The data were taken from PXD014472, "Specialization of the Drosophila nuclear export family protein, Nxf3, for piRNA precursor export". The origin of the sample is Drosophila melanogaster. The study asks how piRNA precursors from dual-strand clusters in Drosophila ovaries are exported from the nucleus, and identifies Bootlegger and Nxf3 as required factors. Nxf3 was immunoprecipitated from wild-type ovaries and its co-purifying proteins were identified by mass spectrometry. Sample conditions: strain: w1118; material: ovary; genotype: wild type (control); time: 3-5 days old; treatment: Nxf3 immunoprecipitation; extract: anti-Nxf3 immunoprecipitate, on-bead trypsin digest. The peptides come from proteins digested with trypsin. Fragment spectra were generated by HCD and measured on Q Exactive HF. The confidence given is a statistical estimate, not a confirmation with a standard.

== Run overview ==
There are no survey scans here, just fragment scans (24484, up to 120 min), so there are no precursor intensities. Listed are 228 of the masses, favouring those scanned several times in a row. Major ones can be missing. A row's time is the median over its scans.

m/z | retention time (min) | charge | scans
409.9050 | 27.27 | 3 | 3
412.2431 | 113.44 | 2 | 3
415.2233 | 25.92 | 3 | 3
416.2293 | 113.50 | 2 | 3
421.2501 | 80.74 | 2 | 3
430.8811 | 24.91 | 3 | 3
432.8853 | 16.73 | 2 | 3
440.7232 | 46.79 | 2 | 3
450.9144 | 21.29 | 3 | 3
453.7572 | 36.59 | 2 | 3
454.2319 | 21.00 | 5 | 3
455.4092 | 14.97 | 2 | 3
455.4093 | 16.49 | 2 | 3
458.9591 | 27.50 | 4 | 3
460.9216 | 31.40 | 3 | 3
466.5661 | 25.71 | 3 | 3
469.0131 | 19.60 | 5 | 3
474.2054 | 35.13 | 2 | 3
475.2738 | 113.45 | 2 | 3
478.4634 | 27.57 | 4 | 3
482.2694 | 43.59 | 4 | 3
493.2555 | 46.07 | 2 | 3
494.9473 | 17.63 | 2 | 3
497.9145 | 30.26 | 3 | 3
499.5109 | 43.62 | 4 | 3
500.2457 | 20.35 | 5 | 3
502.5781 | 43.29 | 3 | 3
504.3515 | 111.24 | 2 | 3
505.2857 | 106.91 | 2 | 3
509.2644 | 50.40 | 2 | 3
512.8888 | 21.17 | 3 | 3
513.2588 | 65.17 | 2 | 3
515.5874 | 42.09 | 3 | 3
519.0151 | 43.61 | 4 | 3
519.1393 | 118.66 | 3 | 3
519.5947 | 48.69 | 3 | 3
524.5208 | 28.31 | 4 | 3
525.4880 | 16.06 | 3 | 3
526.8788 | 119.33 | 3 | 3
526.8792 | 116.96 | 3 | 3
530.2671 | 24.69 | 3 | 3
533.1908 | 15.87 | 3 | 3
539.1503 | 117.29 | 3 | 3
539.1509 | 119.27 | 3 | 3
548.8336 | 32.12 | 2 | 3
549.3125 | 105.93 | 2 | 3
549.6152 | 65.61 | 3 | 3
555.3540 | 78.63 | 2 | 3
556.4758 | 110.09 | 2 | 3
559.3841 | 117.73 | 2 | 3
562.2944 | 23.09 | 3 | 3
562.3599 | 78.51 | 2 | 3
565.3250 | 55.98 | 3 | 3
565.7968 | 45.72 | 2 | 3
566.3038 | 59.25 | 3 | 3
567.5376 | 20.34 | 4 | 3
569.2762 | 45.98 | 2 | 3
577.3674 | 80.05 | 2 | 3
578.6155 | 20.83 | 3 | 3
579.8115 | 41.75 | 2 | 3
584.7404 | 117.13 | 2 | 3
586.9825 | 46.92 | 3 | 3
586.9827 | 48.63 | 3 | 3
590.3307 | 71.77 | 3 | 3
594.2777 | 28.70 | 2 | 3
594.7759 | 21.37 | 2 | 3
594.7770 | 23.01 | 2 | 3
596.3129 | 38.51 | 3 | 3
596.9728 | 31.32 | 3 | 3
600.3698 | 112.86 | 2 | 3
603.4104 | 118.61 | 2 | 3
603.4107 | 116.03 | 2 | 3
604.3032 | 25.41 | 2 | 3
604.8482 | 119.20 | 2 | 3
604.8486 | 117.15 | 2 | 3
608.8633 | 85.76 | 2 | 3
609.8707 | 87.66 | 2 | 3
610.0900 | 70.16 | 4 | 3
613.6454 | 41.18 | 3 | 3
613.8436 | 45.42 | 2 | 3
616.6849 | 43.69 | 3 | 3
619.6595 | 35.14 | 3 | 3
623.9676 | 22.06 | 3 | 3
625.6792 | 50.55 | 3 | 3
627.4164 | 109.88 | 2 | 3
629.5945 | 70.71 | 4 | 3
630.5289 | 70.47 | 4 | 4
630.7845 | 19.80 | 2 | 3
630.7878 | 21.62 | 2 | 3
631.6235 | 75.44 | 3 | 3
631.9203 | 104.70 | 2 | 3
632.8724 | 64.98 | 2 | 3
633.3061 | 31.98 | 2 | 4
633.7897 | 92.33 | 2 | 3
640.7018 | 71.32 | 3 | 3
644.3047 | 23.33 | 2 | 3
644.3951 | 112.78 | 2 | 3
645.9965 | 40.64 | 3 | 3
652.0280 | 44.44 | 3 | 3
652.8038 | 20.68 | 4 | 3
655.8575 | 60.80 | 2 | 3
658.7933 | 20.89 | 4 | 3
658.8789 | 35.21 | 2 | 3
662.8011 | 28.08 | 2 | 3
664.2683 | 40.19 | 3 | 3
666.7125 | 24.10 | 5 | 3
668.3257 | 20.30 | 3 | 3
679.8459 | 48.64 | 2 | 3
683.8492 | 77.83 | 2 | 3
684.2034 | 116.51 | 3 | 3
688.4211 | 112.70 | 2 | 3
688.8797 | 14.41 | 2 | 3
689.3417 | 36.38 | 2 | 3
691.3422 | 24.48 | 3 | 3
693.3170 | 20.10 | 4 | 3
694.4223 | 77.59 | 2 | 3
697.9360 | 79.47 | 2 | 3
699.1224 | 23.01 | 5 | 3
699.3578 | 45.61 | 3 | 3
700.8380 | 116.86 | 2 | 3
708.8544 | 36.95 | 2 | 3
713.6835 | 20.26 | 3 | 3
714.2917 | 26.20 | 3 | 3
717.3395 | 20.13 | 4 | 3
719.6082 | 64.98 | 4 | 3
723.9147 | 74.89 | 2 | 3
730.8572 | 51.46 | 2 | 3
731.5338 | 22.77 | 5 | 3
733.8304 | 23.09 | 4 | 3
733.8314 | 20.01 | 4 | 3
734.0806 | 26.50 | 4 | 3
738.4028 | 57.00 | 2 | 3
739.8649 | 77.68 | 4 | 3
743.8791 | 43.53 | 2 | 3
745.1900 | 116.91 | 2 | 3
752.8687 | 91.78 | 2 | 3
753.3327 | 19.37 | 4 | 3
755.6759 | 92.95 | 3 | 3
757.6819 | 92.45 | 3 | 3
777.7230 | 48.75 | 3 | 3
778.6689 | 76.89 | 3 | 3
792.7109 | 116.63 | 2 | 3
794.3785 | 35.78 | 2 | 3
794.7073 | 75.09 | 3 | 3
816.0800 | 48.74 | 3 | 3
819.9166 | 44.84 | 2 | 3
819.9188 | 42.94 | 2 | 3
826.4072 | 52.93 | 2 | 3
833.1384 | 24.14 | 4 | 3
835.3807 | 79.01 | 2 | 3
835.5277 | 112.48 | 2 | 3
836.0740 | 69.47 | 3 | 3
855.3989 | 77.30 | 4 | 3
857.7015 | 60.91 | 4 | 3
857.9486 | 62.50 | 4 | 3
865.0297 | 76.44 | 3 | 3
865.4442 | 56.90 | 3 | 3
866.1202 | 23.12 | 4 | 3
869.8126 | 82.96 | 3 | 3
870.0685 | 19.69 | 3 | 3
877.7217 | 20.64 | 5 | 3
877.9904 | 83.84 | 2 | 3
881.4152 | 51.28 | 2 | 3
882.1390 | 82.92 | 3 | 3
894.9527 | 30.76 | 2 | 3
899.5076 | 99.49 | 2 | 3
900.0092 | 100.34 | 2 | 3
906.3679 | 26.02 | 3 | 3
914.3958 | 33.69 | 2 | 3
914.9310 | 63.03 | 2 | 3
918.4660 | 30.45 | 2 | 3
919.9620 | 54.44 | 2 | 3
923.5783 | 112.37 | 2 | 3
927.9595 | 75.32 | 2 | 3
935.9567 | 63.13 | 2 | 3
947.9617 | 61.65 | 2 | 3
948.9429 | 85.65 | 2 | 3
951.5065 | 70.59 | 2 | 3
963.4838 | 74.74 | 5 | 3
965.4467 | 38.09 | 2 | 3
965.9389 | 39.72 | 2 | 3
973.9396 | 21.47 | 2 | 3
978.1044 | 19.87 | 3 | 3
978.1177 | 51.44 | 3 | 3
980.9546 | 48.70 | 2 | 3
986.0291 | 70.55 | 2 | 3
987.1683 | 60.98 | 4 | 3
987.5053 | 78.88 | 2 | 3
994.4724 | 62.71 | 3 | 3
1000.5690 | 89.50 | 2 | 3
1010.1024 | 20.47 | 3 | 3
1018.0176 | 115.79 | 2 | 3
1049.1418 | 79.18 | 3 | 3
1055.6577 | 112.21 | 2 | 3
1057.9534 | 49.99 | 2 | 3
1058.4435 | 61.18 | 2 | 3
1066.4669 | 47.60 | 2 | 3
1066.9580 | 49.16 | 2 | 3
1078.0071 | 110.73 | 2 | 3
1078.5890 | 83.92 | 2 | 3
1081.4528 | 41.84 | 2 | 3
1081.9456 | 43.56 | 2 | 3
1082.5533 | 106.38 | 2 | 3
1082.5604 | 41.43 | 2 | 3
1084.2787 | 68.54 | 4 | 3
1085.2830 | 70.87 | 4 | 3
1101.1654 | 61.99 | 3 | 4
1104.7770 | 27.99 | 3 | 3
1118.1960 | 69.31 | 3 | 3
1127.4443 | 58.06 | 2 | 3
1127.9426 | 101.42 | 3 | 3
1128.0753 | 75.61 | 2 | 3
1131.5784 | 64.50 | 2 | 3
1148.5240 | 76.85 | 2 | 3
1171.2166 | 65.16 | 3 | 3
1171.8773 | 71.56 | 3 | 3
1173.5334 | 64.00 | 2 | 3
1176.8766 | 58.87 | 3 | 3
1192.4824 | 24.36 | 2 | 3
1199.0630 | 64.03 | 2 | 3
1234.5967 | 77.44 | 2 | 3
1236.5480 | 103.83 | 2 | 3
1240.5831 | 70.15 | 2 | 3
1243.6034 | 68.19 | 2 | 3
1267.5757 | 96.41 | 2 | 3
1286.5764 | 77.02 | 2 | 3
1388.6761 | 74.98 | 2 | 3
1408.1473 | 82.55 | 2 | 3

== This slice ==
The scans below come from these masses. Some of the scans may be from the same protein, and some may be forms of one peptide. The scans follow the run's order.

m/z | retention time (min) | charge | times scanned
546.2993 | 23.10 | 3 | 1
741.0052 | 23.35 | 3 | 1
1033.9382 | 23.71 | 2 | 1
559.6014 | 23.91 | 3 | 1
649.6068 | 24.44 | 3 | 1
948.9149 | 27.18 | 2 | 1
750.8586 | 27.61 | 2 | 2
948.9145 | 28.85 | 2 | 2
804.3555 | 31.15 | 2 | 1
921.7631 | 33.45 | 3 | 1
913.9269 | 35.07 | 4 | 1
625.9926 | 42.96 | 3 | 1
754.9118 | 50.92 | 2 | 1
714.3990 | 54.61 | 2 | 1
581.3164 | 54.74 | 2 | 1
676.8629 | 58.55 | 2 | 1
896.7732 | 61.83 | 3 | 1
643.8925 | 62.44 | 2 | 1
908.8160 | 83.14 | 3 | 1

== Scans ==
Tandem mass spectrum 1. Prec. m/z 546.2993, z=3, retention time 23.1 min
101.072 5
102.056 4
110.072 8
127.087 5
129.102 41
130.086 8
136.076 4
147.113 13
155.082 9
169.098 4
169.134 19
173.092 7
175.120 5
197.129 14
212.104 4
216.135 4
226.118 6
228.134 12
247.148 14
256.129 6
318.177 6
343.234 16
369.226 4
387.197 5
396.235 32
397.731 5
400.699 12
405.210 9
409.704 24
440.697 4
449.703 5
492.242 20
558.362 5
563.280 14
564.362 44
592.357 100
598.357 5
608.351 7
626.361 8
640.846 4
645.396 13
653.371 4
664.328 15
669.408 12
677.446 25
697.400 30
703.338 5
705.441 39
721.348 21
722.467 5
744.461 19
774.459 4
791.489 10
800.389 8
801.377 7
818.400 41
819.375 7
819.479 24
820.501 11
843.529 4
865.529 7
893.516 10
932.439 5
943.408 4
Rank 1: RPAAPVINPGTASSGNK, near certain
Protein: Regulatory protein zeste (prod, Q7JNE1)
Labelled peaks: internal-PG-CO (127.09) | y1-H2O (129.10) | y1-NH3 (130.09) | y1 (147.11) | internal-PG (155.08) | internal-PA (169.10) | internal-PV-CO (169.13) | internal-TA (173.09) | internal-PV (197.13) | internal-NP (212.10) | internal-IN (228.13) | b5++ (247.15) | internal-PGT (256.13) | y3 (318.18) | y4-H2O (387.20) | b4 (396.24) | y9-H2O++ (400.70) | y4 (405.21) | y9++ (409.70) | y5 (492.24) | y6 (563.28) | a6 (564.36) | b6 (592.36) | y7 (664.33) | a7 (677.45) | y8-H2O (703.34) | b7 (705.44) | y8 (721.35) | a8 (791.49) | y9-H2O (800.39) | y9-NH3 (801.38) | y9 (818.40) | b8 (819.48) | y10 (932.44)
Looks chimeric with: AVRPTTAPVVSSKPVK (3+), giving y3 (343.23) | y5 (558.36) | b6 (626.36) | y6 (645.40) | b7 (697.40) | y7 (744.46) | y8 (843.53) | b9 (893.52)

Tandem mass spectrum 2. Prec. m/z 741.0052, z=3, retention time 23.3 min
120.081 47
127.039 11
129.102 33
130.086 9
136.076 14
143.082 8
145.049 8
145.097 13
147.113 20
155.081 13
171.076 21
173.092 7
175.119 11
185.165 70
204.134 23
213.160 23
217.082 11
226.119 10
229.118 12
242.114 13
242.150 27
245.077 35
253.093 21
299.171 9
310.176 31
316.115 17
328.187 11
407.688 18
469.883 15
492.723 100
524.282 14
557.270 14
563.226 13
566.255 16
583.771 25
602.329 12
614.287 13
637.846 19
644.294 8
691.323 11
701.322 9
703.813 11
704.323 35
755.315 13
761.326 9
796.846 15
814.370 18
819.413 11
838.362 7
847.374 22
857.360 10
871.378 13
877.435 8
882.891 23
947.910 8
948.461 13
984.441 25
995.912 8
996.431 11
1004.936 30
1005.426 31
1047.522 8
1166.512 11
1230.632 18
Rank 1: VLDEATADDDEVEKKDEDGK, near certain
Protein: Uncharacterized protein, isoform C (Dmel\CG30122, E1JGL8)
Labelled peaks: y1-H2O (129.10) | y1-NH3 (130.09) | y1 (147.11) | a2 (185.17) | y2 (204.13) | b2 (213.16) | b3-H2O (310.18) | internal-DEA (316.12) | b3 (328.19) | y5 (563.23) | y6 (691.32) | y12++ (703.81) | y13++ (761.33) | y14++ (796.85) | y7 (819.41) | y15-H2O++ (838.36) | y15++ (847.37) | y16++ (882.89) | y8 (948.46) | y18-H2O++ (995.91) | y18++ (1004.94) | y9 (1047.52)

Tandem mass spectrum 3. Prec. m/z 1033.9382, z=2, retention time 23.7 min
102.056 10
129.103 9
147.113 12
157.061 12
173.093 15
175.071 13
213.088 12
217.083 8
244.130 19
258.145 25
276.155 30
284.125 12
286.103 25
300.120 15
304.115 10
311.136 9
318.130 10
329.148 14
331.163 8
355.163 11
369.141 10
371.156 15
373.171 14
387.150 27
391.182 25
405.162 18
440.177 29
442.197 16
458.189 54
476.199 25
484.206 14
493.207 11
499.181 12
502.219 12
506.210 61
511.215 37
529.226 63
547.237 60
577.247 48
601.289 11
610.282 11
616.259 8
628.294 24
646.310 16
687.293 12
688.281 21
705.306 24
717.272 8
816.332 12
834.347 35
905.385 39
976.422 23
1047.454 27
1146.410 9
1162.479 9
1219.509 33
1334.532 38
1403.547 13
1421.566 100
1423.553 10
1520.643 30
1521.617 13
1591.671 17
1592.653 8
Rank 1: SSETAAVSN[+0.9840]GDAAAEQAN[+0.9840]DEK, near certain
Protein: Uncharacterized protein, isoform C (Dmel\CG30122, E1JGL8)
Labelled peaks: imm E (102.06) | y1-H2O (129.10) | y1 (147.11) | b2-H2O (157.06) | internal-TA (173.09) | b2 (175.07) | internal-SE (217.08) | internal-TAA (244.13) | y2-H2O (258.15) | y2 (276.16) | b3-H2O (286.10) | internal-SET-H2O (300.12) | b3 (304.12) | internal-AEQ-H2O (311.14) | internal-SET (318.13) | internal-AEQ (329.15) | y3-H2O (373.17) | b4-H2O (387.15) | y3 (391.18) | b4 (405.16) | b5-H2O (458.19) | b5 (476.20) | y4 (506.21) | b6-H2O (529.23) | b6 (547.24) | y5 (577.25) | b7-H2O (628.29) | b7 (646.31) | y6-H2O (687.29) | y6-NH3 (688.28) | y6 (705.31) | y7-H2O (816.33) | y7 (834.35) | b10 (905.39) | y9 (976.42) | y10 (1047.45) | b13 (1162.48) | y12 (1219.51) | y13 (1334.53) | y14-H2O (1403.55) | y14 (1421.57) | y15 (1520.64) | y16 (1591.67)

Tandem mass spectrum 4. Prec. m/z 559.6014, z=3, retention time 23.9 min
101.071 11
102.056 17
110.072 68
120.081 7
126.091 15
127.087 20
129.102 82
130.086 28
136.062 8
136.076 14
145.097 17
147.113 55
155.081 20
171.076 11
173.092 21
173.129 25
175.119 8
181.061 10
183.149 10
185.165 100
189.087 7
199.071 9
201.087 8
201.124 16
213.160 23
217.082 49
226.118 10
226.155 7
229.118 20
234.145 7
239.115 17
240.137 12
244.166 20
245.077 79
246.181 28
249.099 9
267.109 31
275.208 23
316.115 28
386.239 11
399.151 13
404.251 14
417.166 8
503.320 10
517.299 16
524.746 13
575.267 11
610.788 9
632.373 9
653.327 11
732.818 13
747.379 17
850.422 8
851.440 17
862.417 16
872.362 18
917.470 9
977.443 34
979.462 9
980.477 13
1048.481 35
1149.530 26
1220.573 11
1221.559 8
Against scan 2, this peptide measures about 544.21 Da lighter. Shared peaks include scan 2's b2 and y1. Shifted by that mass, divided by the ion's charge: that scan's y7 to 275.21 (y2 here), y8 to 404.25 (y3 here), y9 to 503.32 (y4 here), y14++ to 524.75 (y9++ here), y15++ to 575.27 (y10++ here).
Rank 1: VLDEATADDDEVEKK, near certain
Protein: Uncharacterized protein, isoform C (Dmel\CG30122, E1JGL8)
Labelled peaks: imm E (102.06) | y1-H2O (129.10) | y1-NH3 (130.09) | y1 (147.11) | a2 (185.17) | b2 (213.16) | y2 (275.21) | internal-DEA (316.12) | y3-H2O (386.24) | y3 (404.25) | y4 (503.32) | y9++ (524.75) | y10++ (575.27) | y11++ (610.79) | y13++ (732.82) | y7 (862.42) | y8 (977.44) | y9 (1048.48) | y10 (1149.53) | y11 (1220.57)

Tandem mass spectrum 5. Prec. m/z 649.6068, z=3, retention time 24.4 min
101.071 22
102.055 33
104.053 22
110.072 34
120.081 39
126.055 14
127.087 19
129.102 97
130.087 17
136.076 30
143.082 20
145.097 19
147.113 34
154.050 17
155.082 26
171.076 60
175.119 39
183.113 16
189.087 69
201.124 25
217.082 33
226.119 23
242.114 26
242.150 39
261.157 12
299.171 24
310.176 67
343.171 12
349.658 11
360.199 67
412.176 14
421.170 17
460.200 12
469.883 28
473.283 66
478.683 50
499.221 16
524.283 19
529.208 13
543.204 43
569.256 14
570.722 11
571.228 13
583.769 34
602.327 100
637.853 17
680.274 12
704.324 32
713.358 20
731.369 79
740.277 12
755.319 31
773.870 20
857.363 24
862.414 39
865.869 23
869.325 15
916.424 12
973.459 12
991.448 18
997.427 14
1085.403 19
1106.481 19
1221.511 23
Rank 1: SEKDEHDDEMEELGQR, near certain
Protein: Regulatory protein zeste (prod, Q7JNE1)
Labelled peaks: imm Q (101.07) | imm E (102.06) | imm M (104.05) | imm H (110.07) | y1 (175.12) | a2 (189.09) | b2 (217.08) | internal-LGQ (299.17) | y3-NH3 (343.17) | y3 (360.20) | b7++ (421.17) | b4 (460.20) | y4 (473.28) | b8++ (478.68) | b9++ (543.20) | y5 (602.33) | y6-H2O (713.36) | y6 (731.37) | y14-NH3++ (857.36) | y7 (862.41) | y14++ (865.87) | y8 (991.45) | b9 (1085.40) | y9 (1106.48) | y10 (1221.51)

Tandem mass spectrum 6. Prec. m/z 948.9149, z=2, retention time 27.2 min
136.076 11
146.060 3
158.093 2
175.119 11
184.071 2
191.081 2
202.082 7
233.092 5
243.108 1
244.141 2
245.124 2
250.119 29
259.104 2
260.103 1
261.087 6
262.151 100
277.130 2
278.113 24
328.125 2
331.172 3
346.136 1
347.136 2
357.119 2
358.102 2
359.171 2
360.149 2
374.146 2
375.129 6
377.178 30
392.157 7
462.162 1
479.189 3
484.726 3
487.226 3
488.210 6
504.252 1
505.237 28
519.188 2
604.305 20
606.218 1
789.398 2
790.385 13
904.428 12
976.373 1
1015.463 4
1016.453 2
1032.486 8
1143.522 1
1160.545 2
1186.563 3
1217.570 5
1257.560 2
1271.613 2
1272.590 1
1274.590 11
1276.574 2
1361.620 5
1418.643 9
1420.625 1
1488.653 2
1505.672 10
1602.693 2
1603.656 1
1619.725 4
Rank 1: NYNSGSGGQQNWVQN[+0.9840]SR, near certain
Protein: Uncharacterized protein, isoform C (Dmel\CG30122, E1JGL8)
Labelled peaks: imm Y (136.08) | y1-NH3 (158.09) | y1 (175.12) | internal-NS-H2O (184.07) | internal-NS (202.08) | internal-QN (243.11) | y2-H2O (244.14) | y2-NH3 (245.12) | a2 (250.12) | internal-NSG (259.10) | b2-H2O (260.10) | b2-NH3 (261.09) | y2 (262.15) | b2 (278.11) | internal-NSGS (346.14) | y3-H2O (359.17) | y3-NH3 (360.15) | b3-H2O (374.15) | b3-NH3 (375.13) | y3 (377.18) | b3 (392.16) | b4-NH3 (462.16) | b4 (479.19) | y4-H2O (487.23) | y4-NH3 (488.21) | y4 (505.24) | b5-NH3 (519.19) | y5 (604.31) | b6-NH3 (606.22) | y6 (790.39) | y7 (904.43) | b10-NH3 (976.37) | y8-NH3 (1015.46) | y8 (1032.49) | y9-NH3 (1143.52) | y9 (1160.55) | y10 (1217.57) | y11-NH3 (1257.56) | y11 (1274.59) | y12 (1361.62) | y13 (1418.64) | y14-NH3 (1488.65) | y14 (1505.67) | y15-NH3 (1602.69) | y15 (1619.73)

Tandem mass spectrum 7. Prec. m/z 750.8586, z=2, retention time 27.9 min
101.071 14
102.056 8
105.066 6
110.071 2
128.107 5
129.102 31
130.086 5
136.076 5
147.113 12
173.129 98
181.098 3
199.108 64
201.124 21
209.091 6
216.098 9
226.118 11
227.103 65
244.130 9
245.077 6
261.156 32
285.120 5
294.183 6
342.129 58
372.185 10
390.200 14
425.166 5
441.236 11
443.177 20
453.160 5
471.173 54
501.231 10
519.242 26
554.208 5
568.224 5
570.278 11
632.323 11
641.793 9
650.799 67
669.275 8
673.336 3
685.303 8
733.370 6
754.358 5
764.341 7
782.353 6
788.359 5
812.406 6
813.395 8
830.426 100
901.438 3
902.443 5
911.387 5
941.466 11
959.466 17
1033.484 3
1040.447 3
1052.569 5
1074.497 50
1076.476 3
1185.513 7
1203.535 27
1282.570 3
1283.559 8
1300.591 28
Rank 1: TVPEDEPTIEENK, near certain
Protein: Uncharacterized protein, isoform C (Dmel\CG30122, E1JGL8)
Labelled peaks: imm E (102.06) | y1-H2O (129.10) | y1-NH3 (130.09) | y1 (147.11) | a2 (173.13) | internal-PT-H2O (181.10) | internal-PT (199.11) | b2 (201.12) | internal-PE-H2O (209.09) | internal-PE (227.10) | y2-NH3 (244.13) | internal-ED (245.08) | y2 (261.16) | internal-PED (342.13) | y3-H2O (372.19) | y3 (390.20) | internal-EPTI (441.24) | internal-DEPT (443.18) | internal-PEDE (471.17) | y4-H2O (501.23) | y4 (519.24) | internal-PEDEP (568.22) | internal-PTIEE (570.28) | y5 (632.32) | y11-H2O++ (641.79) | y11++ (650.80) | internal-PEDEPT (669.28) | y6 (733.37) | y7-NH3 (813.40) | y7 (830.43) | y8-H2O (941.47) | y8 (959.47) | y9 (1074.50) | y10 (1203.54) | y11-H2O (1282.57) | y11-NH3 (1283.56) | y11 (1300.59)

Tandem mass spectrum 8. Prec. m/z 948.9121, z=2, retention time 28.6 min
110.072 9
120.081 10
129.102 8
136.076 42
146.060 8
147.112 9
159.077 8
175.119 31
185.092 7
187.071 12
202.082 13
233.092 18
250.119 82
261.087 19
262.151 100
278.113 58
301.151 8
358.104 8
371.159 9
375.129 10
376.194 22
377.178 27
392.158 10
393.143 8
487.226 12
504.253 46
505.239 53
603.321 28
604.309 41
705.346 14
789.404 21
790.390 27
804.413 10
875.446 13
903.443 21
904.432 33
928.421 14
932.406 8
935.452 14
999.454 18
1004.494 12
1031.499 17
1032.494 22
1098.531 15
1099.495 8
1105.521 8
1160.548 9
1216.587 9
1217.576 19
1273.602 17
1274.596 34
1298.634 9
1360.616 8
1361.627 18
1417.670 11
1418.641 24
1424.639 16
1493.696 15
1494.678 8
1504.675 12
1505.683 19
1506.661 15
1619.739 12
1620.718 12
Rank 1: NYNSGSGGQQNWVQN[+0.9840]SR, toss-up; alternatively NYNSGSGGQQN[+0.9840]WVQNSR, long shot; alternatively NYNSGSGGQ[+0.9840]QNWVQNSR, long shot; alternatively NYNSGSGGQQ[+0.9840]NWVQNSR, long shot
The site of the modification is ambiguous.
Protein: Uncharacterized protein, isoform C (Dmel\CG30122, E1JGL8)
Labelled peaks for the leading candidate: imm Y (136.08) | y1 (175.12) | internal-NS (202.08) | a2 (250.12) | b2-NH3 (261.09) | y2 (262.15) | b2 (278.11) | b3-NH3 (375.13) | y3 (377.18) | b3 (392.16) | y4-H2O (487.23) | y4 (505.24) | y5 (604.31) | y6 (790.39) | y7 (904.43) | y8 (1032.49) | y9 (1160.55) | y10 (1217.58) | y11 (1274.60) | y12 (1361.63) | y13 (1418.64) | y14 (1505.68) | y15 (1619.74)

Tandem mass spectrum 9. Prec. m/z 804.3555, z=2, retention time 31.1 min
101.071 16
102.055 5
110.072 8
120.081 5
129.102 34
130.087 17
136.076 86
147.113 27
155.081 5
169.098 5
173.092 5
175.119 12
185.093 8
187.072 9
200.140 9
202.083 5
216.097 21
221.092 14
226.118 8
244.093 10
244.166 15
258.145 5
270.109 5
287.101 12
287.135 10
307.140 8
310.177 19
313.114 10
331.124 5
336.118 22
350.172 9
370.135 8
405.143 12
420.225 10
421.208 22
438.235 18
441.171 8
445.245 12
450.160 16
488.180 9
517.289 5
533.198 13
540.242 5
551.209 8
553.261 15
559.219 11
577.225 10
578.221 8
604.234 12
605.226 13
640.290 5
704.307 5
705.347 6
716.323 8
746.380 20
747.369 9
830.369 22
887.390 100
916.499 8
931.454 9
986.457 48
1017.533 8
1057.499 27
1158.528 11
Rank 1: YGN[+0.9840]NTAVGGGYDQYK, very likely
Protein: Uncharacterized protein, isoform C (Dmel\CG30122, E1JGL8)
Labelled peaks: imm Q (101.07) | y1-H2O (129.10) | y1-NH3 (130.09) | imm Y (136.08) | y1 (147.11) | internal-TA-H2O (155.08) | internal-TA (173.09) | internal-NT (216.10) | b2 (221.09) | internal-DQ (244.09) | internal-GN[+0.9840]N (287.10) | internal-NTA (287.14) | y2 (310.18) | internal-N[+0.9840]NT-H2O (313.11) | internal-N[+0.9840]NT (331.12) | b3 (336.12) | y3-H2O (420.23) | y3-NH3 (421.21) | y3 (438.24) | b4 (450.16) | b5-H2O (533.20) | b5 (551.21) | y4 (553.26) | b6-H2O (604.23) | b6-NH3 (605.23) | y5 (716.32) | y7 (830.37) | y8 (887.39) | y9 (986.46) | y10 (1057.50)

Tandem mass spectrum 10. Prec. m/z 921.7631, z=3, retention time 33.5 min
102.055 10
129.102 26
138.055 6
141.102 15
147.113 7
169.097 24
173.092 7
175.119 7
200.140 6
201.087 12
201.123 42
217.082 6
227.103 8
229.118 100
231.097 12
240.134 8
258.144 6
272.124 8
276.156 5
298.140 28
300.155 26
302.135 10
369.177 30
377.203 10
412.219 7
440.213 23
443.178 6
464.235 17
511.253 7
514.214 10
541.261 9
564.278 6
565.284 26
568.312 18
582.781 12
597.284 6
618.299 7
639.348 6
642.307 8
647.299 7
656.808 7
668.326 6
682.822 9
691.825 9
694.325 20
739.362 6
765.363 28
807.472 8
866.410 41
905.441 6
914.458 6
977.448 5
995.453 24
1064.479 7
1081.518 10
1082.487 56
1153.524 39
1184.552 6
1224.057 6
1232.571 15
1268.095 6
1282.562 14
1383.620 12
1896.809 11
Rank 1: VEAPAEAAKPESEATEASETAETSTEK, near certain
Protein: Uncharacterized protein, isoform C (Dmel\CG30122, E1JGL8)
Labelled peaks: imm E (102.06) | y1-H2O (129.10) | internal-AP-CO (141.10) | y1 (147.11) | internal-AP (169.10) | internal-AT (173.09) | internal-AK (200.14) | internal-EA (201.09) | a2 (201.12) | internal-ES (217.08) | internal-PE (227.10) | b2 (229.12) | internal-TE (231.10) | internal-APA (240.13) | y2-H2O (258.14) | internal-AEA (272.12) | y2 (276.16) | internal-EAP (298.14) | b3 (300.16) | internal-EAT (302.14) | internal-EAPA (369.18) | y3 (377.20) | internal-PAEAA (440.21) | internal-PESE (443.18) | y4 (464.24) | internal-PESEA (514.21) | y5 (565.28) | internal-PAEAAK (568.31) | b6 (597.28) | b7 (668.33) | y6 (694.33) | b8 (739.36) | y7 (765.36) | y8 (866.41) | y9-H2O (977.45) | y9 (995.45) | y10-H2O (1064.48) | y10 (1082.49) | y11 (1153.52) | y24-NH3++ (1224.06) | y24++ (1232.57) | y25++ (1268.10) | y12 (1282.56) | y13 (1383.62) | y18 (1896.81)

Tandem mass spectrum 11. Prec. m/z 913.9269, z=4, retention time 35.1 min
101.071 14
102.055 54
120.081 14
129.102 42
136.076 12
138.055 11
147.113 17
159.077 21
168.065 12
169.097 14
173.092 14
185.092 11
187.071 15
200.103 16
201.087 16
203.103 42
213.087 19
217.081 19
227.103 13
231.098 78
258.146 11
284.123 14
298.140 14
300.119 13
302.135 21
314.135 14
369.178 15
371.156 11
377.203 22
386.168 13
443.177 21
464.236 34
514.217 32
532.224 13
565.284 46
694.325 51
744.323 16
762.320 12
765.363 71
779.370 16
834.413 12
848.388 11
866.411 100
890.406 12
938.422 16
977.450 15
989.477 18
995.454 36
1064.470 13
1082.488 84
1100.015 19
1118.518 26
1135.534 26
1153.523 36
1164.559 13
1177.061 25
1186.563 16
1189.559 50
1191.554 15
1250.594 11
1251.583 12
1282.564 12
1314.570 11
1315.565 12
Relative to scan 10, the neutral mass is about 889.41 Da heavier. Shared peaks include scan 10's y5, y6, y7, y8, y9, y10, y11 and y12. Shifted by that mass: scan 10's b2 to 1118.52 (b10 here), b3 to 1189.56 (b11 here).
Rank 1: TETEAETKVEAPAEAAKPESEATEASETAETSTEK, near certain
Protein: Uncharacterized protein, isoform C (Dmel\CG30122, E1JGL8)
Labelled peaks: imm E (102.06) | y1-H2O (129.10) | y1 (147.11) | internal-AS (159.08) | internal-AP (169.10) | internal-AT (173.09) | internal-EA (201.09) | a2 (203.10) | b2-H2O (213.09) | internal-ES (217.08) | internal-PE (227.10) | b2 (231.10) | y2-H2O (258.15) | internal-TEA-H2O (284.12) | internal-EAP (298.14) | internal-TEA (302.14) | b3-H2O (314.14) | internal-EAPA (369.18) | y3 (377.20) | b4-H2O (443.18) | y4 (464.24) | b5-H2O (514.22) | b5 (532.22) | y5 (565.28) | y6 (694.33) | b7 (762.32) | y7 (765.36) | b15++ (779.37) | y8 (866.41) | b8 (890.41) | y9-H2O (977.45) | b9 (989.48) | y9 (995.45) | y10-H2O (1064.47) | y10 (1082.49) | b21++ (1100.02) | b10 (1118.52) | b22++ (1135.53) | y11 (1153.52) | b23-H2O++ (1177.06) | b11 (1189.56) | b24++ (1250.59) | y12 (1282.56)

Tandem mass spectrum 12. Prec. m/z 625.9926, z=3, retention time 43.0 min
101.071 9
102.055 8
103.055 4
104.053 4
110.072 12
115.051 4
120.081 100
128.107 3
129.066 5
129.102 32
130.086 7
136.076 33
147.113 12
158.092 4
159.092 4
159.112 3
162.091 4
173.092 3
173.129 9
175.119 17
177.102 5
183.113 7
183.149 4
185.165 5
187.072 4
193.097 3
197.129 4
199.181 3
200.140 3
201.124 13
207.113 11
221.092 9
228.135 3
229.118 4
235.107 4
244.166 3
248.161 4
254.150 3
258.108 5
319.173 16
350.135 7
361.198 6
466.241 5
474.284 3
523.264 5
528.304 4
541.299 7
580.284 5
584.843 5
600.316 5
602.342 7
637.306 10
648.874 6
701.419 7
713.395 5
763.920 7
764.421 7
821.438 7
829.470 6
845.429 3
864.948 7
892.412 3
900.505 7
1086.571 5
Rank 1: FSDTEQLLVNAERPTR, near certain
Protein: Uncharacterized protein, isoform C (Dmel\CG30122, E1JGL8)
Labelled peaks: imm Q (101.07) | imm E (102.06) | imm F (120.08) | y1-NH3 (158.09) | y1 (175.12) | a2 (207.11) | b2 (235.11) | b3 (350.14) | y9++ (528.30) | y10++ (584.84) | y11++ (648.87) | y12++ (713.40) | y13++ (763.92) | y13++ 13C (764.42) | y14++ (821.44) | y15++ (864.95)

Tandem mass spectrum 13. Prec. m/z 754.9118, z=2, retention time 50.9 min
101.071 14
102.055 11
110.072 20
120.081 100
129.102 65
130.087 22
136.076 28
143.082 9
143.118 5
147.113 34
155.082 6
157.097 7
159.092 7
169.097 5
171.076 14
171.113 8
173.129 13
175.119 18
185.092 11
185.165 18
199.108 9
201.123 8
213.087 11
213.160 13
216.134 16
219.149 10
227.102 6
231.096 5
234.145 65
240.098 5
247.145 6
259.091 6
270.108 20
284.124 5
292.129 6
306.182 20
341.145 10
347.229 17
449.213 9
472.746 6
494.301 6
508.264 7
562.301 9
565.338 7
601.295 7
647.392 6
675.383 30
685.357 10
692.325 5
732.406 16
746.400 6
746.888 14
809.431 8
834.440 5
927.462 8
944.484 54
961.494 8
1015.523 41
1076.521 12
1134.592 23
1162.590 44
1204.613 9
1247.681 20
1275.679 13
Rank 1: RYELIGPDAFISK, near certain
Protein: Uncharacterized protein, isoform C (Dmel\CG30122, E1JGL8)
Labelled peaks: imm E (102.06) | imm F (120.08) | y1-H2O (129.10) | y1-NH3 (130.09) | imm Y (136.08) | internal-IG-CO (143.12) | y1 (147.11) | internal-GP (155.08) | internal-IG (171.11) | internal-IS-CO (173.13) | internal-PD-CO (185.09) | internal-IS (201.12) | internal-PD (213.09) | y2-H2O (216.13) | y2 (234.15) | internal-GPD (270.11) | internal-PDA (284.12) | internal-GPDA (341.15) | y3 (347.23) | b3 (449.21) | b8++ (472.75) | y4 (494.30) | b9++ (508.26) | b4 (562.30) | y5 (565.34) | a5 (647.39) | b5 (675.38) | b6 (732.41) | parent-NH3++ (746.40) | y8 (834.44) | b8-NH3 (927.46) | b8 (944.48) | b9 (1015.52) | a10 (1134.59) | b10 (1162.59) | a11 (1247.68) | b11 (1275.68)

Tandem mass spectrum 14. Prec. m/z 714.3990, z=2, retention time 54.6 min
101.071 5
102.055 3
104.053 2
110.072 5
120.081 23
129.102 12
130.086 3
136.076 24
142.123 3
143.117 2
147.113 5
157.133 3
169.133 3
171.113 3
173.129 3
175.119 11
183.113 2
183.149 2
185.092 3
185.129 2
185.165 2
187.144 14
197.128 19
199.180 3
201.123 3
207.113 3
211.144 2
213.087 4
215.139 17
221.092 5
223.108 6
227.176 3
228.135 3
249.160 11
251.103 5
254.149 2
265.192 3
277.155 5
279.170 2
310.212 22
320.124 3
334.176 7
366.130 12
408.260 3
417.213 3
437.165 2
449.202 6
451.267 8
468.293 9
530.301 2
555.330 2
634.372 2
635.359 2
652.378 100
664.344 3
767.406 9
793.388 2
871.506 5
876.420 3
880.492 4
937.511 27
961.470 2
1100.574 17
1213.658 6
Rank 1: LTLYGLDPSPPVR, near certain
Protein: RE21095p (GstE6, Q7JZM3)
Labelled peaks: imm Y (136.08) | internal-GL-CO (143.12) | internal-GL (171.11) | y1 (175.12) | internal-PS (185.09) | a2 (187.14) | b2-H2O (197.13) | internal-DP (213.09) | b2 (215.14) | internal-YG (221.09) | internal-LY-CO (249.16) | internal-LY (277.16) | b3-H2O (310.21) | internal-LYG (334.18) | internal-YGLD (449.20) | y4-NH3 (451.27) | y4 (468.29) | b5-H2O (530.30) | y5 (555.33) | y6-H2O (634.37) | y6 (652.38) | y7 (767.41) | y8 (880.49) | y9 (937.51) | y10 (1100.57) | y11 (1213.66)

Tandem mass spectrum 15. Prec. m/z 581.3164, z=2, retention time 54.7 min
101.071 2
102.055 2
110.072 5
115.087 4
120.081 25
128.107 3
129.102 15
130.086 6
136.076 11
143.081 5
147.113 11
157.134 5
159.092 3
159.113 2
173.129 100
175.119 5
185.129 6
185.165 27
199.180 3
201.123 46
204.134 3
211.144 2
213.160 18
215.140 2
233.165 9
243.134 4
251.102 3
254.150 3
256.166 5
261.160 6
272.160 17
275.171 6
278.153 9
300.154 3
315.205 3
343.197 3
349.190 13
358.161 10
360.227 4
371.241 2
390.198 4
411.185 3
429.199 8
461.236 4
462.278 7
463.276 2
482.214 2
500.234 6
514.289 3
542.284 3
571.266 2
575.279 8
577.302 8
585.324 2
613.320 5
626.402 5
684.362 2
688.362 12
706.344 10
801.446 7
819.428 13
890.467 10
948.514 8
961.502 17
Rank 1: SLAALEDIAMK, near certain
Protein: Uncharacterized protein, isoform C (Dmel\CG30122, E1JGL8)
Labelled peaks: imm E (102.06) | internal-AA-CO (115.09) | y1-H2O (129.10) | y1-NH3 (130.09) | internal-AA (143.08) | y1 (147.11) | internal-LA-CO (157.13) | a2 (173.13) | internal-LA (185.13) | b2 (201.12) | internal-LE-CO (215.14) | internal-LE (243.13) | b3-H2O (254.15) | internal-LAA (256.17) | b3 (272.16) | y2 (278.15) | internal-DIA (300.15) | a4 (315.21) | b4 (343.20) | y3 (349.19) | internal-LED (358.16) | internal-ALED (429.20) | y4 (462.28) | y5 (577.30) | b6 (585.32) | y6 (706.34) | y7 (819.43) | y8 (890.47) | y9 (961.50)

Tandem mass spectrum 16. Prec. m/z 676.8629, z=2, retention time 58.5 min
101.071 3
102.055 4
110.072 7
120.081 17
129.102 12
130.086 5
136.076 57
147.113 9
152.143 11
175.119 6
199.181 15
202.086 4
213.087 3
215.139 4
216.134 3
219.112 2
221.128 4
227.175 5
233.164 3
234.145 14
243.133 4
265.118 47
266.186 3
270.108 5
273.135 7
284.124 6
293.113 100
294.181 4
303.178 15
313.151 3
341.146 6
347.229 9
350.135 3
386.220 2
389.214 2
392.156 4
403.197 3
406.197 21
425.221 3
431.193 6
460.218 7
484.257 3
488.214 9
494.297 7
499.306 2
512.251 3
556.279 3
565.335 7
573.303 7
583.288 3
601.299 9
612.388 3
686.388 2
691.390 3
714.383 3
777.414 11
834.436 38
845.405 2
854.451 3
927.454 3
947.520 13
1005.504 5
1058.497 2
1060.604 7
Against scan 13, the neutral mass is about 156.10 Da lighter. The peaks in common include scan 13's y1, y2, y3, y4, y5 and y8. Shifted by that mass: scan 13's b3 to 293.11 (b2 here), b4 to 406.20 (b3 here).
Rank 1: YELIGPDAFISK, near certain
Protein: Uncharacterized protein, isoform C (Dmel\CG30122, E1JGL8)
Labelled peaks: imm E (102.06) | imm F (120.08) | y1-H2O (129.10) | y1-NH3 (130.09) | imm Y (136.08) | y1 (147.11) | internal-LI-CO (199.18) | internal-PD (213.09) | internal-EL-CO (215.14) | y2-H2O (216.13) | internal-AF (219.11) | internal-LI (227.18) | y2 (234.15) | internal-EL (243.13) | a2 (265.12) | internal-GPD (270.11) | internal-PDA (284.12) | b2 (293.11) | internal-GPDA (341.15) | y3 (347.23) | y7++ (389.21) | b3 (406.20) | internal-PDAF (431.19) | y4 (494.30) | y5 (565.34) | y7 (777.41) | y8 (834.44) | y9 (947.52) | y10 (1060.60)

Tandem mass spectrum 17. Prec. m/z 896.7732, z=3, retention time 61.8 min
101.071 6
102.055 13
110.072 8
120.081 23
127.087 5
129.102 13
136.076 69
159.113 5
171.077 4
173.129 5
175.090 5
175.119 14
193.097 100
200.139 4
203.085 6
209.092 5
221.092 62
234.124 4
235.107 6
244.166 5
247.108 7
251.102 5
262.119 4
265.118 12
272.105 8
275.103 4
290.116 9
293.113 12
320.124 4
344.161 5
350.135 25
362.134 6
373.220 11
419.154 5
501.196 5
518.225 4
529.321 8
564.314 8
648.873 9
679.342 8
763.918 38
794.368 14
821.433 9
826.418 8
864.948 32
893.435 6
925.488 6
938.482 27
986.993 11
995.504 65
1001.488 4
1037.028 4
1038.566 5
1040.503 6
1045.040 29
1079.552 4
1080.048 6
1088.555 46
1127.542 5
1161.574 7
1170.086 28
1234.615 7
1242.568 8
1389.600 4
Against scan 12, this peptide measures about 812.34 Da heavier. Recurring here: scan 12's y1, y11++, y13++, y14++ and y15++.
Rank 1: GYEYSVNFSDTEQLLVNAERPTR, near certain
Protein: a variant or close relative of Uncharacterized protein, isoform C (Dmel\CG30122, E1JGL8)
Labelled peaks: imm Q (101.07) | imm E (102.06) | imm F (120.08) | imm Y (136.08) | y1 (175.12) | a2 (193.10) | b2 (221.09) | internal-NF-CO (234.12) | internal-FS (235.11) | internal-YS (251.10) | internal-NF (262.12) | internal-YE-CO (265.12) | internal-YE-H2O (275.10) | internal-YE (293.11) | b3 (350.14) | y3 (373.22) | y4 (529.32) | y11++ (648.87) | y13++ (763.92) | y14++ (821.43) | y7-NH3 (826.42) | y15++ (864.95) | y8-NH3 (925.49) | y16++ (938.48) | y17-NH3++ (986.99) | y17++ (995.50) | y9-NH3 (1038.57) | y18++ (1045.04) | y19-H2O++ (1079.55) | y19-NH3++ (1080.05) | y19++ (1088.56) | y20-NH3++ (1161.57) | y20++ (1170.09) | y21++ (1234.62)

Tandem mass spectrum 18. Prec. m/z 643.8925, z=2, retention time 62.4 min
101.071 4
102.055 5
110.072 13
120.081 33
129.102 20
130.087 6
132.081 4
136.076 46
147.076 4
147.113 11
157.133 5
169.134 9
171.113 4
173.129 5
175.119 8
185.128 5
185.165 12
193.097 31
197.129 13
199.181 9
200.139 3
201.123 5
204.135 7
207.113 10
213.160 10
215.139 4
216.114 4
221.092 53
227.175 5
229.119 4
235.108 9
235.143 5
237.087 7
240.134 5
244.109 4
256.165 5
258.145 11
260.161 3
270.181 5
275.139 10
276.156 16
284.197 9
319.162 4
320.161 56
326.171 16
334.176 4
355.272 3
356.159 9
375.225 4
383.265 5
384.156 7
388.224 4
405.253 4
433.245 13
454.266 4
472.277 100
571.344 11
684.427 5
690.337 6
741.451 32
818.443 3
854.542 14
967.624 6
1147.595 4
Rank 1: GYVLIGLVPVEK, near certain
Protein: Uncharacterized protein, isoform C (Dmel\CG30122, E1JGL8)
Labelled peaks: imm E (102.06) | y1-H2O (129.10) | y1-NH3 (130.09) | imm Y (136.08) | y1 (147.11) | internal-VP-CO (169.13) | internal-IG (171.11) | internal-VL-CO (185.17) | a2 (193.10) | internal-VP (197.13) | internal-LI-CO (199.18) | internal-VE-CO (201.12) | internal-VL (213.16) | b2 (221.09) | internal-LI (227.18) | internal-VE (229.12) | y2-H2O (258.15) | internal-GLV (270.18) | y2 (276.16) | internal-LIG (284.20) | b3 (320.16) | internal-PVE (326.17) | y3 (375.23) | internal-VLIG (383.27) | a4 (405.25) | b4 (433.25) | y4-H2O (454.27) | y4 (472.28) | y5 (571.34) | y6 (684.43) | y7 (741.45) | y8 (854.54) | y9 (967.62)

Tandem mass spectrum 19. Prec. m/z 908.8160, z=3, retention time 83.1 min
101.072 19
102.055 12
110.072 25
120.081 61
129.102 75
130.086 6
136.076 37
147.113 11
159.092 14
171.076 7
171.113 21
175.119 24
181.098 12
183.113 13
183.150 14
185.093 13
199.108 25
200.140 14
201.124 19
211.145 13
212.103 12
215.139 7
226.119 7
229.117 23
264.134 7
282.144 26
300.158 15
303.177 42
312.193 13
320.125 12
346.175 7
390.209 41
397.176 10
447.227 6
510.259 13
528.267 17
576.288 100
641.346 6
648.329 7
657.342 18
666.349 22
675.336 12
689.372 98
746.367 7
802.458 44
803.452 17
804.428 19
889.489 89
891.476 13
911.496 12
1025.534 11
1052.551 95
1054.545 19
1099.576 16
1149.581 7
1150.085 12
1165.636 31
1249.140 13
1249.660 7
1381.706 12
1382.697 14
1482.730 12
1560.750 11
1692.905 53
Rank 1: IDPTTFASAKPLTSEIYSLIWSGAR, near certain
Protein: Uncharacterized protein, isoform C (Dmel\CG30122, E1JGL8)
Labelled peaks: imm E (102.06) | imm F (120.08) | imm Y (136.08) | imm W (159.09) | internal-PT-CO (171.11) | y1 (175.12) | internal-PT-H2O (181.10) | internal-PL-CO (183.15) | internal-PT (199.11) | internal-AK (200.14) | a2 (201.12) | internal-PL (211.15) | internal-LT (215.14) | b2 (229.12) | y3 (303.18) | internal-PLT (312.19) | y4 (390.21) | internal-PTTF (447.23) | b5-H2O (510.26) | b5 (528.27) | y5 (576.29) | internal-PLTSEI (641.35) | b6 (675.34) | y6 (689.37) | b7 (746.37) | y7 (802.46) | y8 (889.49) | y9 (1052.55) | y10 (1165.64) | y12 (1381.71) | y12 13C (1382.70) | y15 (1692.91)

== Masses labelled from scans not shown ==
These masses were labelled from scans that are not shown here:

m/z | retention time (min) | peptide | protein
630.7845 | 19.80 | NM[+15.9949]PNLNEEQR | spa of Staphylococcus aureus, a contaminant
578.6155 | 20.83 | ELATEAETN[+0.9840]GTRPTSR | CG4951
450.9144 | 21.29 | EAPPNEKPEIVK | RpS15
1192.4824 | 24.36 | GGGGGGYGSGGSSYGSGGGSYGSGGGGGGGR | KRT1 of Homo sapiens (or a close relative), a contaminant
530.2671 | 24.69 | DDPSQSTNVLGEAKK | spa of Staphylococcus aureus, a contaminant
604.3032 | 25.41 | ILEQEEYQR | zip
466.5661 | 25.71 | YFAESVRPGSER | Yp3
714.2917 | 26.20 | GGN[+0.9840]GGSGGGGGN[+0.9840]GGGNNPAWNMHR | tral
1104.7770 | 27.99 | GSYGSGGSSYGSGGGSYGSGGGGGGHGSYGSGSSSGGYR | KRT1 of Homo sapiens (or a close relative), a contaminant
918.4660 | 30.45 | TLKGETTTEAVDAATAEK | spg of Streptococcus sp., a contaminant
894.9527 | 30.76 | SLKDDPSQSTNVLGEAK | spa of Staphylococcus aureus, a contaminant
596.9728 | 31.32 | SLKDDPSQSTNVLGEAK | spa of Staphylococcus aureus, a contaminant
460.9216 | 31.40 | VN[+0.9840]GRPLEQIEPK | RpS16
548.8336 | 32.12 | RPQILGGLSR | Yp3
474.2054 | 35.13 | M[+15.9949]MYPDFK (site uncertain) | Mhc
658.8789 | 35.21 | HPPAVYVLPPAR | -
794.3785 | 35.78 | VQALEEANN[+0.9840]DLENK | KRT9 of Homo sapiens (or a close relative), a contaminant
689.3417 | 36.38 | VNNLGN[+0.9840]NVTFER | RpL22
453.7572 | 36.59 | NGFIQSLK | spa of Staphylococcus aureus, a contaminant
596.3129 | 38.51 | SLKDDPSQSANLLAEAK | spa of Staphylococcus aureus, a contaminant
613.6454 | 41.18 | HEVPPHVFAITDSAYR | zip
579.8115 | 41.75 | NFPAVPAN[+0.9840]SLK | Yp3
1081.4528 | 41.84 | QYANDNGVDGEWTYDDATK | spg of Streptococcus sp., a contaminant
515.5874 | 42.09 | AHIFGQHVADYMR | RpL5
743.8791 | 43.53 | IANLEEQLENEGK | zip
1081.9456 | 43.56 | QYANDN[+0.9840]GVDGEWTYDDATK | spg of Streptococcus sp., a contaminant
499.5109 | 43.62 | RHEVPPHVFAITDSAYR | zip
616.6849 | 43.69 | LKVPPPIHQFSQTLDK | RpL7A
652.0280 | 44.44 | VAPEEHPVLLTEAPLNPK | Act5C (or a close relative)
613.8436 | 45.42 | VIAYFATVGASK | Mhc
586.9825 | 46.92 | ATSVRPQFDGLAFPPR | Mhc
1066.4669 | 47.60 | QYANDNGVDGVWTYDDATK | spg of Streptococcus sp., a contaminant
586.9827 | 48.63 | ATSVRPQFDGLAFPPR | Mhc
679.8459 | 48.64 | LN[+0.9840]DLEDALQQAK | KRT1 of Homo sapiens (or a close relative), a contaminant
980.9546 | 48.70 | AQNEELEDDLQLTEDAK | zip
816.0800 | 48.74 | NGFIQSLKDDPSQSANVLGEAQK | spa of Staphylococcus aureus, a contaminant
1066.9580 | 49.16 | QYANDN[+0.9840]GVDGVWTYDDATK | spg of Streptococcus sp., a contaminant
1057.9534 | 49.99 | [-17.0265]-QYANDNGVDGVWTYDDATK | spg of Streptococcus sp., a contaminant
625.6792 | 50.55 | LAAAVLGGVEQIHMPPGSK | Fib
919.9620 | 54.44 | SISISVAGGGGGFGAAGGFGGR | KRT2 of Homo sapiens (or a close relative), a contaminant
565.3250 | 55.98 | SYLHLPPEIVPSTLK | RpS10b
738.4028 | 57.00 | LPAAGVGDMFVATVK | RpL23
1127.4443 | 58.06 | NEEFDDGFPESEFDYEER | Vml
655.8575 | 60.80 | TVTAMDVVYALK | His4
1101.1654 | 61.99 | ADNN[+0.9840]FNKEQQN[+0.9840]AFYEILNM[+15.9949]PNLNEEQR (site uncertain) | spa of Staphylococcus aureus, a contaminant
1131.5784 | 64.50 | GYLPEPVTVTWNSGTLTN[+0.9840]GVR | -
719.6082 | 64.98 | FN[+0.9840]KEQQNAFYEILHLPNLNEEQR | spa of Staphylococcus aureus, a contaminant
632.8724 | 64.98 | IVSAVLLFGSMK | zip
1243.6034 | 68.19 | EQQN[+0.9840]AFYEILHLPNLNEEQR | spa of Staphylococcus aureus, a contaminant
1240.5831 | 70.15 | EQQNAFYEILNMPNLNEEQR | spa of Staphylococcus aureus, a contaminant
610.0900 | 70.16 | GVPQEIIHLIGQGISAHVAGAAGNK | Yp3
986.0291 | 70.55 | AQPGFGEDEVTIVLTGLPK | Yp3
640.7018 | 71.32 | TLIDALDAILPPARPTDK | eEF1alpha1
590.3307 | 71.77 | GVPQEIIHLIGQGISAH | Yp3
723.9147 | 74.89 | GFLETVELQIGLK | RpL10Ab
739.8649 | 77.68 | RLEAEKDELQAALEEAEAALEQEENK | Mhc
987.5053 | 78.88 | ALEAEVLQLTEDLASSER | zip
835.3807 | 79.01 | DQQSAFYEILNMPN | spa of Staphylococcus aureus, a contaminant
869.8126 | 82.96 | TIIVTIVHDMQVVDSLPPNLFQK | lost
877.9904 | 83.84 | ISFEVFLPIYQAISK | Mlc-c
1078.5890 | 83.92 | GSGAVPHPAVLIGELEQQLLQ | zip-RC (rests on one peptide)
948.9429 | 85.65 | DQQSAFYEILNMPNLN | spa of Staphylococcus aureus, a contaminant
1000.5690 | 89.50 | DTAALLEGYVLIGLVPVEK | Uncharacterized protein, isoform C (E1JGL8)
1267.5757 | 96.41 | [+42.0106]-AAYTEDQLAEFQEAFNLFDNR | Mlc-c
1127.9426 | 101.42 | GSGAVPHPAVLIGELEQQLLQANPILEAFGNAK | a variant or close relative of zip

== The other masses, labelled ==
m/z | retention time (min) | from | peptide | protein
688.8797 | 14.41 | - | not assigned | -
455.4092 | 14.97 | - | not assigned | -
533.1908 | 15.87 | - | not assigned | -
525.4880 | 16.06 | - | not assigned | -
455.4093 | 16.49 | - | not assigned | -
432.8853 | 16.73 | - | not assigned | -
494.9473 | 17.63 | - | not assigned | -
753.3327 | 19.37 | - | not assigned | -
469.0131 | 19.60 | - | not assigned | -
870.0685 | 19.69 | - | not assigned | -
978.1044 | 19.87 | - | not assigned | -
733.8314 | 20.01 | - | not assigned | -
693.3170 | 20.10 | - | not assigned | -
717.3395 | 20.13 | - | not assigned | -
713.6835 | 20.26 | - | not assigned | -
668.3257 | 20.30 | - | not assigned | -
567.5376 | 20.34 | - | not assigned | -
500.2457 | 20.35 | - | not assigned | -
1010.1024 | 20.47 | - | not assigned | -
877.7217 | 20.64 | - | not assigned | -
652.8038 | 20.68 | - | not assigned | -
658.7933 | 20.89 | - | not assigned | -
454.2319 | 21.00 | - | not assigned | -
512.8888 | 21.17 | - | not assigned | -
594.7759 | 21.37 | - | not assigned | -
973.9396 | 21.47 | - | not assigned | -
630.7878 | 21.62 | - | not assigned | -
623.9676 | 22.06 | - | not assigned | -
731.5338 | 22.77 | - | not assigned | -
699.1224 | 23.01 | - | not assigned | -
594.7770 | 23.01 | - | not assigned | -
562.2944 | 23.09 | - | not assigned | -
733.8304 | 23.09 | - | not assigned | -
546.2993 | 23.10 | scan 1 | RPAAPVINPGTASSGNK | prod
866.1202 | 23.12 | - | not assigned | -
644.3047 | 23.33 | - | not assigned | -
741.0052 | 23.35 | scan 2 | VLDEATADDDEVEKKDEDGK | Uncharacterized protein, isoform C (E1JGL8)
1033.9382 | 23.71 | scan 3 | SSETAAVSN[+0.9840]GDAAAEQAN[+0.9840]DEK | Uncharacterized protein, isoform C (E1JGL8)
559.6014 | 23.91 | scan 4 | VLDEATADDDEVEKK | Uncharacterized protein, isoform C (E1JGL8)
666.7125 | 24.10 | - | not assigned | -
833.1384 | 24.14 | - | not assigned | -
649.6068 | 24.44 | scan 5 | SEKDEHDDEMEELGQR | prod
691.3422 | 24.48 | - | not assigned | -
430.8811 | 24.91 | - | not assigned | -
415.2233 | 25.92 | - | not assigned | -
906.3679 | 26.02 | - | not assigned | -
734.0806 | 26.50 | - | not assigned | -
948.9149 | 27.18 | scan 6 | NYNSGSGGQQNWVQN[+0.9840]SR | Uncharacterized protein, isoform C (E1JGL8)
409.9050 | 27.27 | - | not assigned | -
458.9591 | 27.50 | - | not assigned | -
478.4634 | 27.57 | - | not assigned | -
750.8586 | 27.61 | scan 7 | TVPEDEPTIEENK | Uncharacterized protein, isoform C (E1JGL8)
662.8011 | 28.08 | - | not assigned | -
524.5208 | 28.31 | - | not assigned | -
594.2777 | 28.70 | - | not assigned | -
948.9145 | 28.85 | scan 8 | NYNSGSGGQQNWVQN[+0.9840]SR (site uncertain) | Uncharacterized protein, isoform C (E1JGL8)
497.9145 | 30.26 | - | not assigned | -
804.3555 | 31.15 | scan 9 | YGN[+0.9840]NTAVGGGYDQYK | Uncharacterized protein, isoform C (E1JGL8)
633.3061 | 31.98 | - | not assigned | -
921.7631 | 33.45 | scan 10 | VEAPAEAAKPESEATEASETAETSTEK | Uncharacterized protein, isoform C (E1JGL8)
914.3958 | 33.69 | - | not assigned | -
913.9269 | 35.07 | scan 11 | TETEAETKVEAPAEAAKPESEATEASETAETSTEK | Uncharacterized protein, isoform C (E1JGL8)
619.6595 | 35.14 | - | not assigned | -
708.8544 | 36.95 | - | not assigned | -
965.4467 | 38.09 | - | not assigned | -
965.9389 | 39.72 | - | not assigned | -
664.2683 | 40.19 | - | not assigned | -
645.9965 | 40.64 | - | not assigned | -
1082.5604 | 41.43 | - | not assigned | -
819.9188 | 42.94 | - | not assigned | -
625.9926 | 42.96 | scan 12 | FSDTEQLLVNAERPTR | Uncharacterized protein, isoform C (E1JGL8)
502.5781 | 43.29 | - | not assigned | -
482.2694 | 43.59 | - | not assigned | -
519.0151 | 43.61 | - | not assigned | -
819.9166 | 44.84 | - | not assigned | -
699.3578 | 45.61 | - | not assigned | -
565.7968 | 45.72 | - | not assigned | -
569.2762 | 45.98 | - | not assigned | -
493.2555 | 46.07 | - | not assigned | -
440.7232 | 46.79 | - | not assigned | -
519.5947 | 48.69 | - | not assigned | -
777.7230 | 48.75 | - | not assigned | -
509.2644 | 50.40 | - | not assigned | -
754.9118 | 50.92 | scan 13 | RYELIGPDAFISK | Uncharacterized protein, isoform C (E1JGL8)
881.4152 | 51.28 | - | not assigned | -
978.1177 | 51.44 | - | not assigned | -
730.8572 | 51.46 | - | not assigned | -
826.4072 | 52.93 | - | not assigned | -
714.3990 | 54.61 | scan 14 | LTLYGLDPSPPVR | GstE6
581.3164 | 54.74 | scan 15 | SLAALEDIAMK | Uncharacterized protein, isoform C (E1JGL8)
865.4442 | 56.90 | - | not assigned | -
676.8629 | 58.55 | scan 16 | YELIGPDAFISK | Uncharacterized protein, isoform C (E1JGL8)
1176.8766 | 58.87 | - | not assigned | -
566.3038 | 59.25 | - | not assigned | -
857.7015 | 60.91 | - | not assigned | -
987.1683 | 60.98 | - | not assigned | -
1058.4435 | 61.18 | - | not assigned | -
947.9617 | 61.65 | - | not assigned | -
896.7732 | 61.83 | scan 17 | GYEYSVNFSDTEQLLVNAERPTR | a variant or close relative of Uncharacterized protein, isoform C (E1JGL8)
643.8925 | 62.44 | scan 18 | GYVLIGLVPVEK | Uncharacterized protein, isoform C (E1JGL8)
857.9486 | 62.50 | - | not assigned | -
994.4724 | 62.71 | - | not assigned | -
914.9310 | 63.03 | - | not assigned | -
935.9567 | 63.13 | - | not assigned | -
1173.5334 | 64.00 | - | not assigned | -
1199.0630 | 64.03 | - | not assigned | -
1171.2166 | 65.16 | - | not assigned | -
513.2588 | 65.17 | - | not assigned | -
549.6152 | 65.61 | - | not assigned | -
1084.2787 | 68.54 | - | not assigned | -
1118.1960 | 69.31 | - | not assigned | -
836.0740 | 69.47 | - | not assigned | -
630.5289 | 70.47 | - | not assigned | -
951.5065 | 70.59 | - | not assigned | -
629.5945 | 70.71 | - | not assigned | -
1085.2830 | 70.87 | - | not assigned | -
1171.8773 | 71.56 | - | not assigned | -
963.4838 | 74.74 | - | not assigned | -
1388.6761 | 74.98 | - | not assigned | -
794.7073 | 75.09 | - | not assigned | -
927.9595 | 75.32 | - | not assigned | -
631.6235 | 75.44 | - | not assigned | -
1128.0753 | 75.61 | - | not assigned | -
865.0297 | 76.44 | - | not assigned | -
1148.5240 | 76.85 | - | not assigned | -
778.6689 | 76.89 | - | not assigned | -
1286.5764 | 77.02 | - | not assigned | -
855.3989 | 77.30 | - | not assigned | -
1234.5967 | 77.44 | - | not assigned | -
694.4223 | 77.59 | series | likely an ethoxylated polymer, in a series 44.026 Da apart in neutral mass | -
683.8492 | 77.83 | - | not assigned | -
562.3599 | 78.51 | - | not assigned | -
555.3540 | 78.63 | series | likely an ethoxylated polymer, in a series 44.026 Da apart in neutral mass | -
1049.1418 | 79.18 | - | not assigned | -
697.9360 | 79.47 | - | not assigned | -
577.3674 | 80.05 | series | likely an ethoxylated polymer, in a series 44.026 Da apart in neutral mass | -
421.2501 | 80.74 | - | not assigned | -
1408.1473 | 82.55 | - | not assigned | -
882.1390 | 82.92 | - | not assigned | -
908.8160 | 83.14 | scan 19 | IDPTTFASAKPLTSEIYSLIWSGAR | Uncharacterized protein, isoform C (E1JGL8)
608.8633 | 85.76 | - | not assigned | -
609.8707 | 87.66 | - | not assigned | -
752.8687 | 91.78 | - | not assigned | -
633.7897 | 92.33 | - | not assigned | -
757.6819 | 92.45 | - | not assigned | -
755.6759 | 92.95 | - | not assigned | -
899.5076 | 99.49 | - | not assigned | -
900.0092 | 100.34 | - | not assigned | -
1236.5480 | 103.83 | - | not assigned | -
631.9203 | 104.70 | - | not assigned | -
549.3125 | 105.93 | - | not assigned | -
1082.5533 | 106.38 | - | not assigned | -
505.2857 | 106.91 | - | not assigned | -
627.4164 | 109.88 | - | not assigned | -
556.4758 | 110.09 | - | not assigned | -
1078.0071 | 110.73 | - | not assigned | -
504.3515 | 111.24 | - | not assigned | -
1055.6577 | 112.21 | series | likely an ethoxylated polymer, in a series 44.026 Da apart in neutral mass | -
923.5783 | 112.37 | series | likely an ethoxylated polymer, in a series 44.026 Da apart in neutral mass | -
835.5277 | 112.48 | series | likely an ethoxylated polymer, in a series 44.026 Da apart in neutral mass | -
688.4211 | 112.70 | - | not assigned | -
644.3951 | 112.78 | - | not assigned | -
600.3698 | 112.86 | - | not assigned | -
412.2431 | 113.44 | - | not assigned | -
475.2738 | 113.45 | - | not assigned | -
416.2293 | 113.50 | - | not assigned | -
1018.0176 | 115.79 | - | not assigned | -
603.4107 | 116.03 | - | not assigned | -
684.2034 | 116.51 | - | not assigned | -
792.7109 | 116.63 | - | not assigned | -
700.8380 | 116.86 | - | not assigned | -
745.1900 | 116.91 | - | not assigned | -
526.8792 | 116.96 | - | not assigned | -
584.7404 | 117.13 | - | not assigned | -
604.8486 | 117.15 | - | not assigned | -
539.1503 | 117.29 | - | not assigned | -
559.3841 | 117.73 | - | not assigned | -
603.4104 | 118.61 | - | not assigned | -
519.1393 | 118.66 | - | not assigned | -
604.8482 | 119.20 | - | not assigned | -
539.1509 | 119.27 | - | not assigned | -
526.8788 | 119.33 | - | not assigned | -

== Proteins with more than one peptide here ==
- Scans 1 and 5: 2 peptides of Regulatory protein zeste (prod, Q7JNE1). These scans cover residues 124-139 and 231-247 of its 346 residues.
- Scans 2, 3, 4, 6, 7, 8, 9, 10, 11, 12, 13, 15, 16, 17, 18 and 19: 15 peptides of Uncharacterized protein, isoform C (Dmel\CG30122, E1JGL8) or of its close relatives.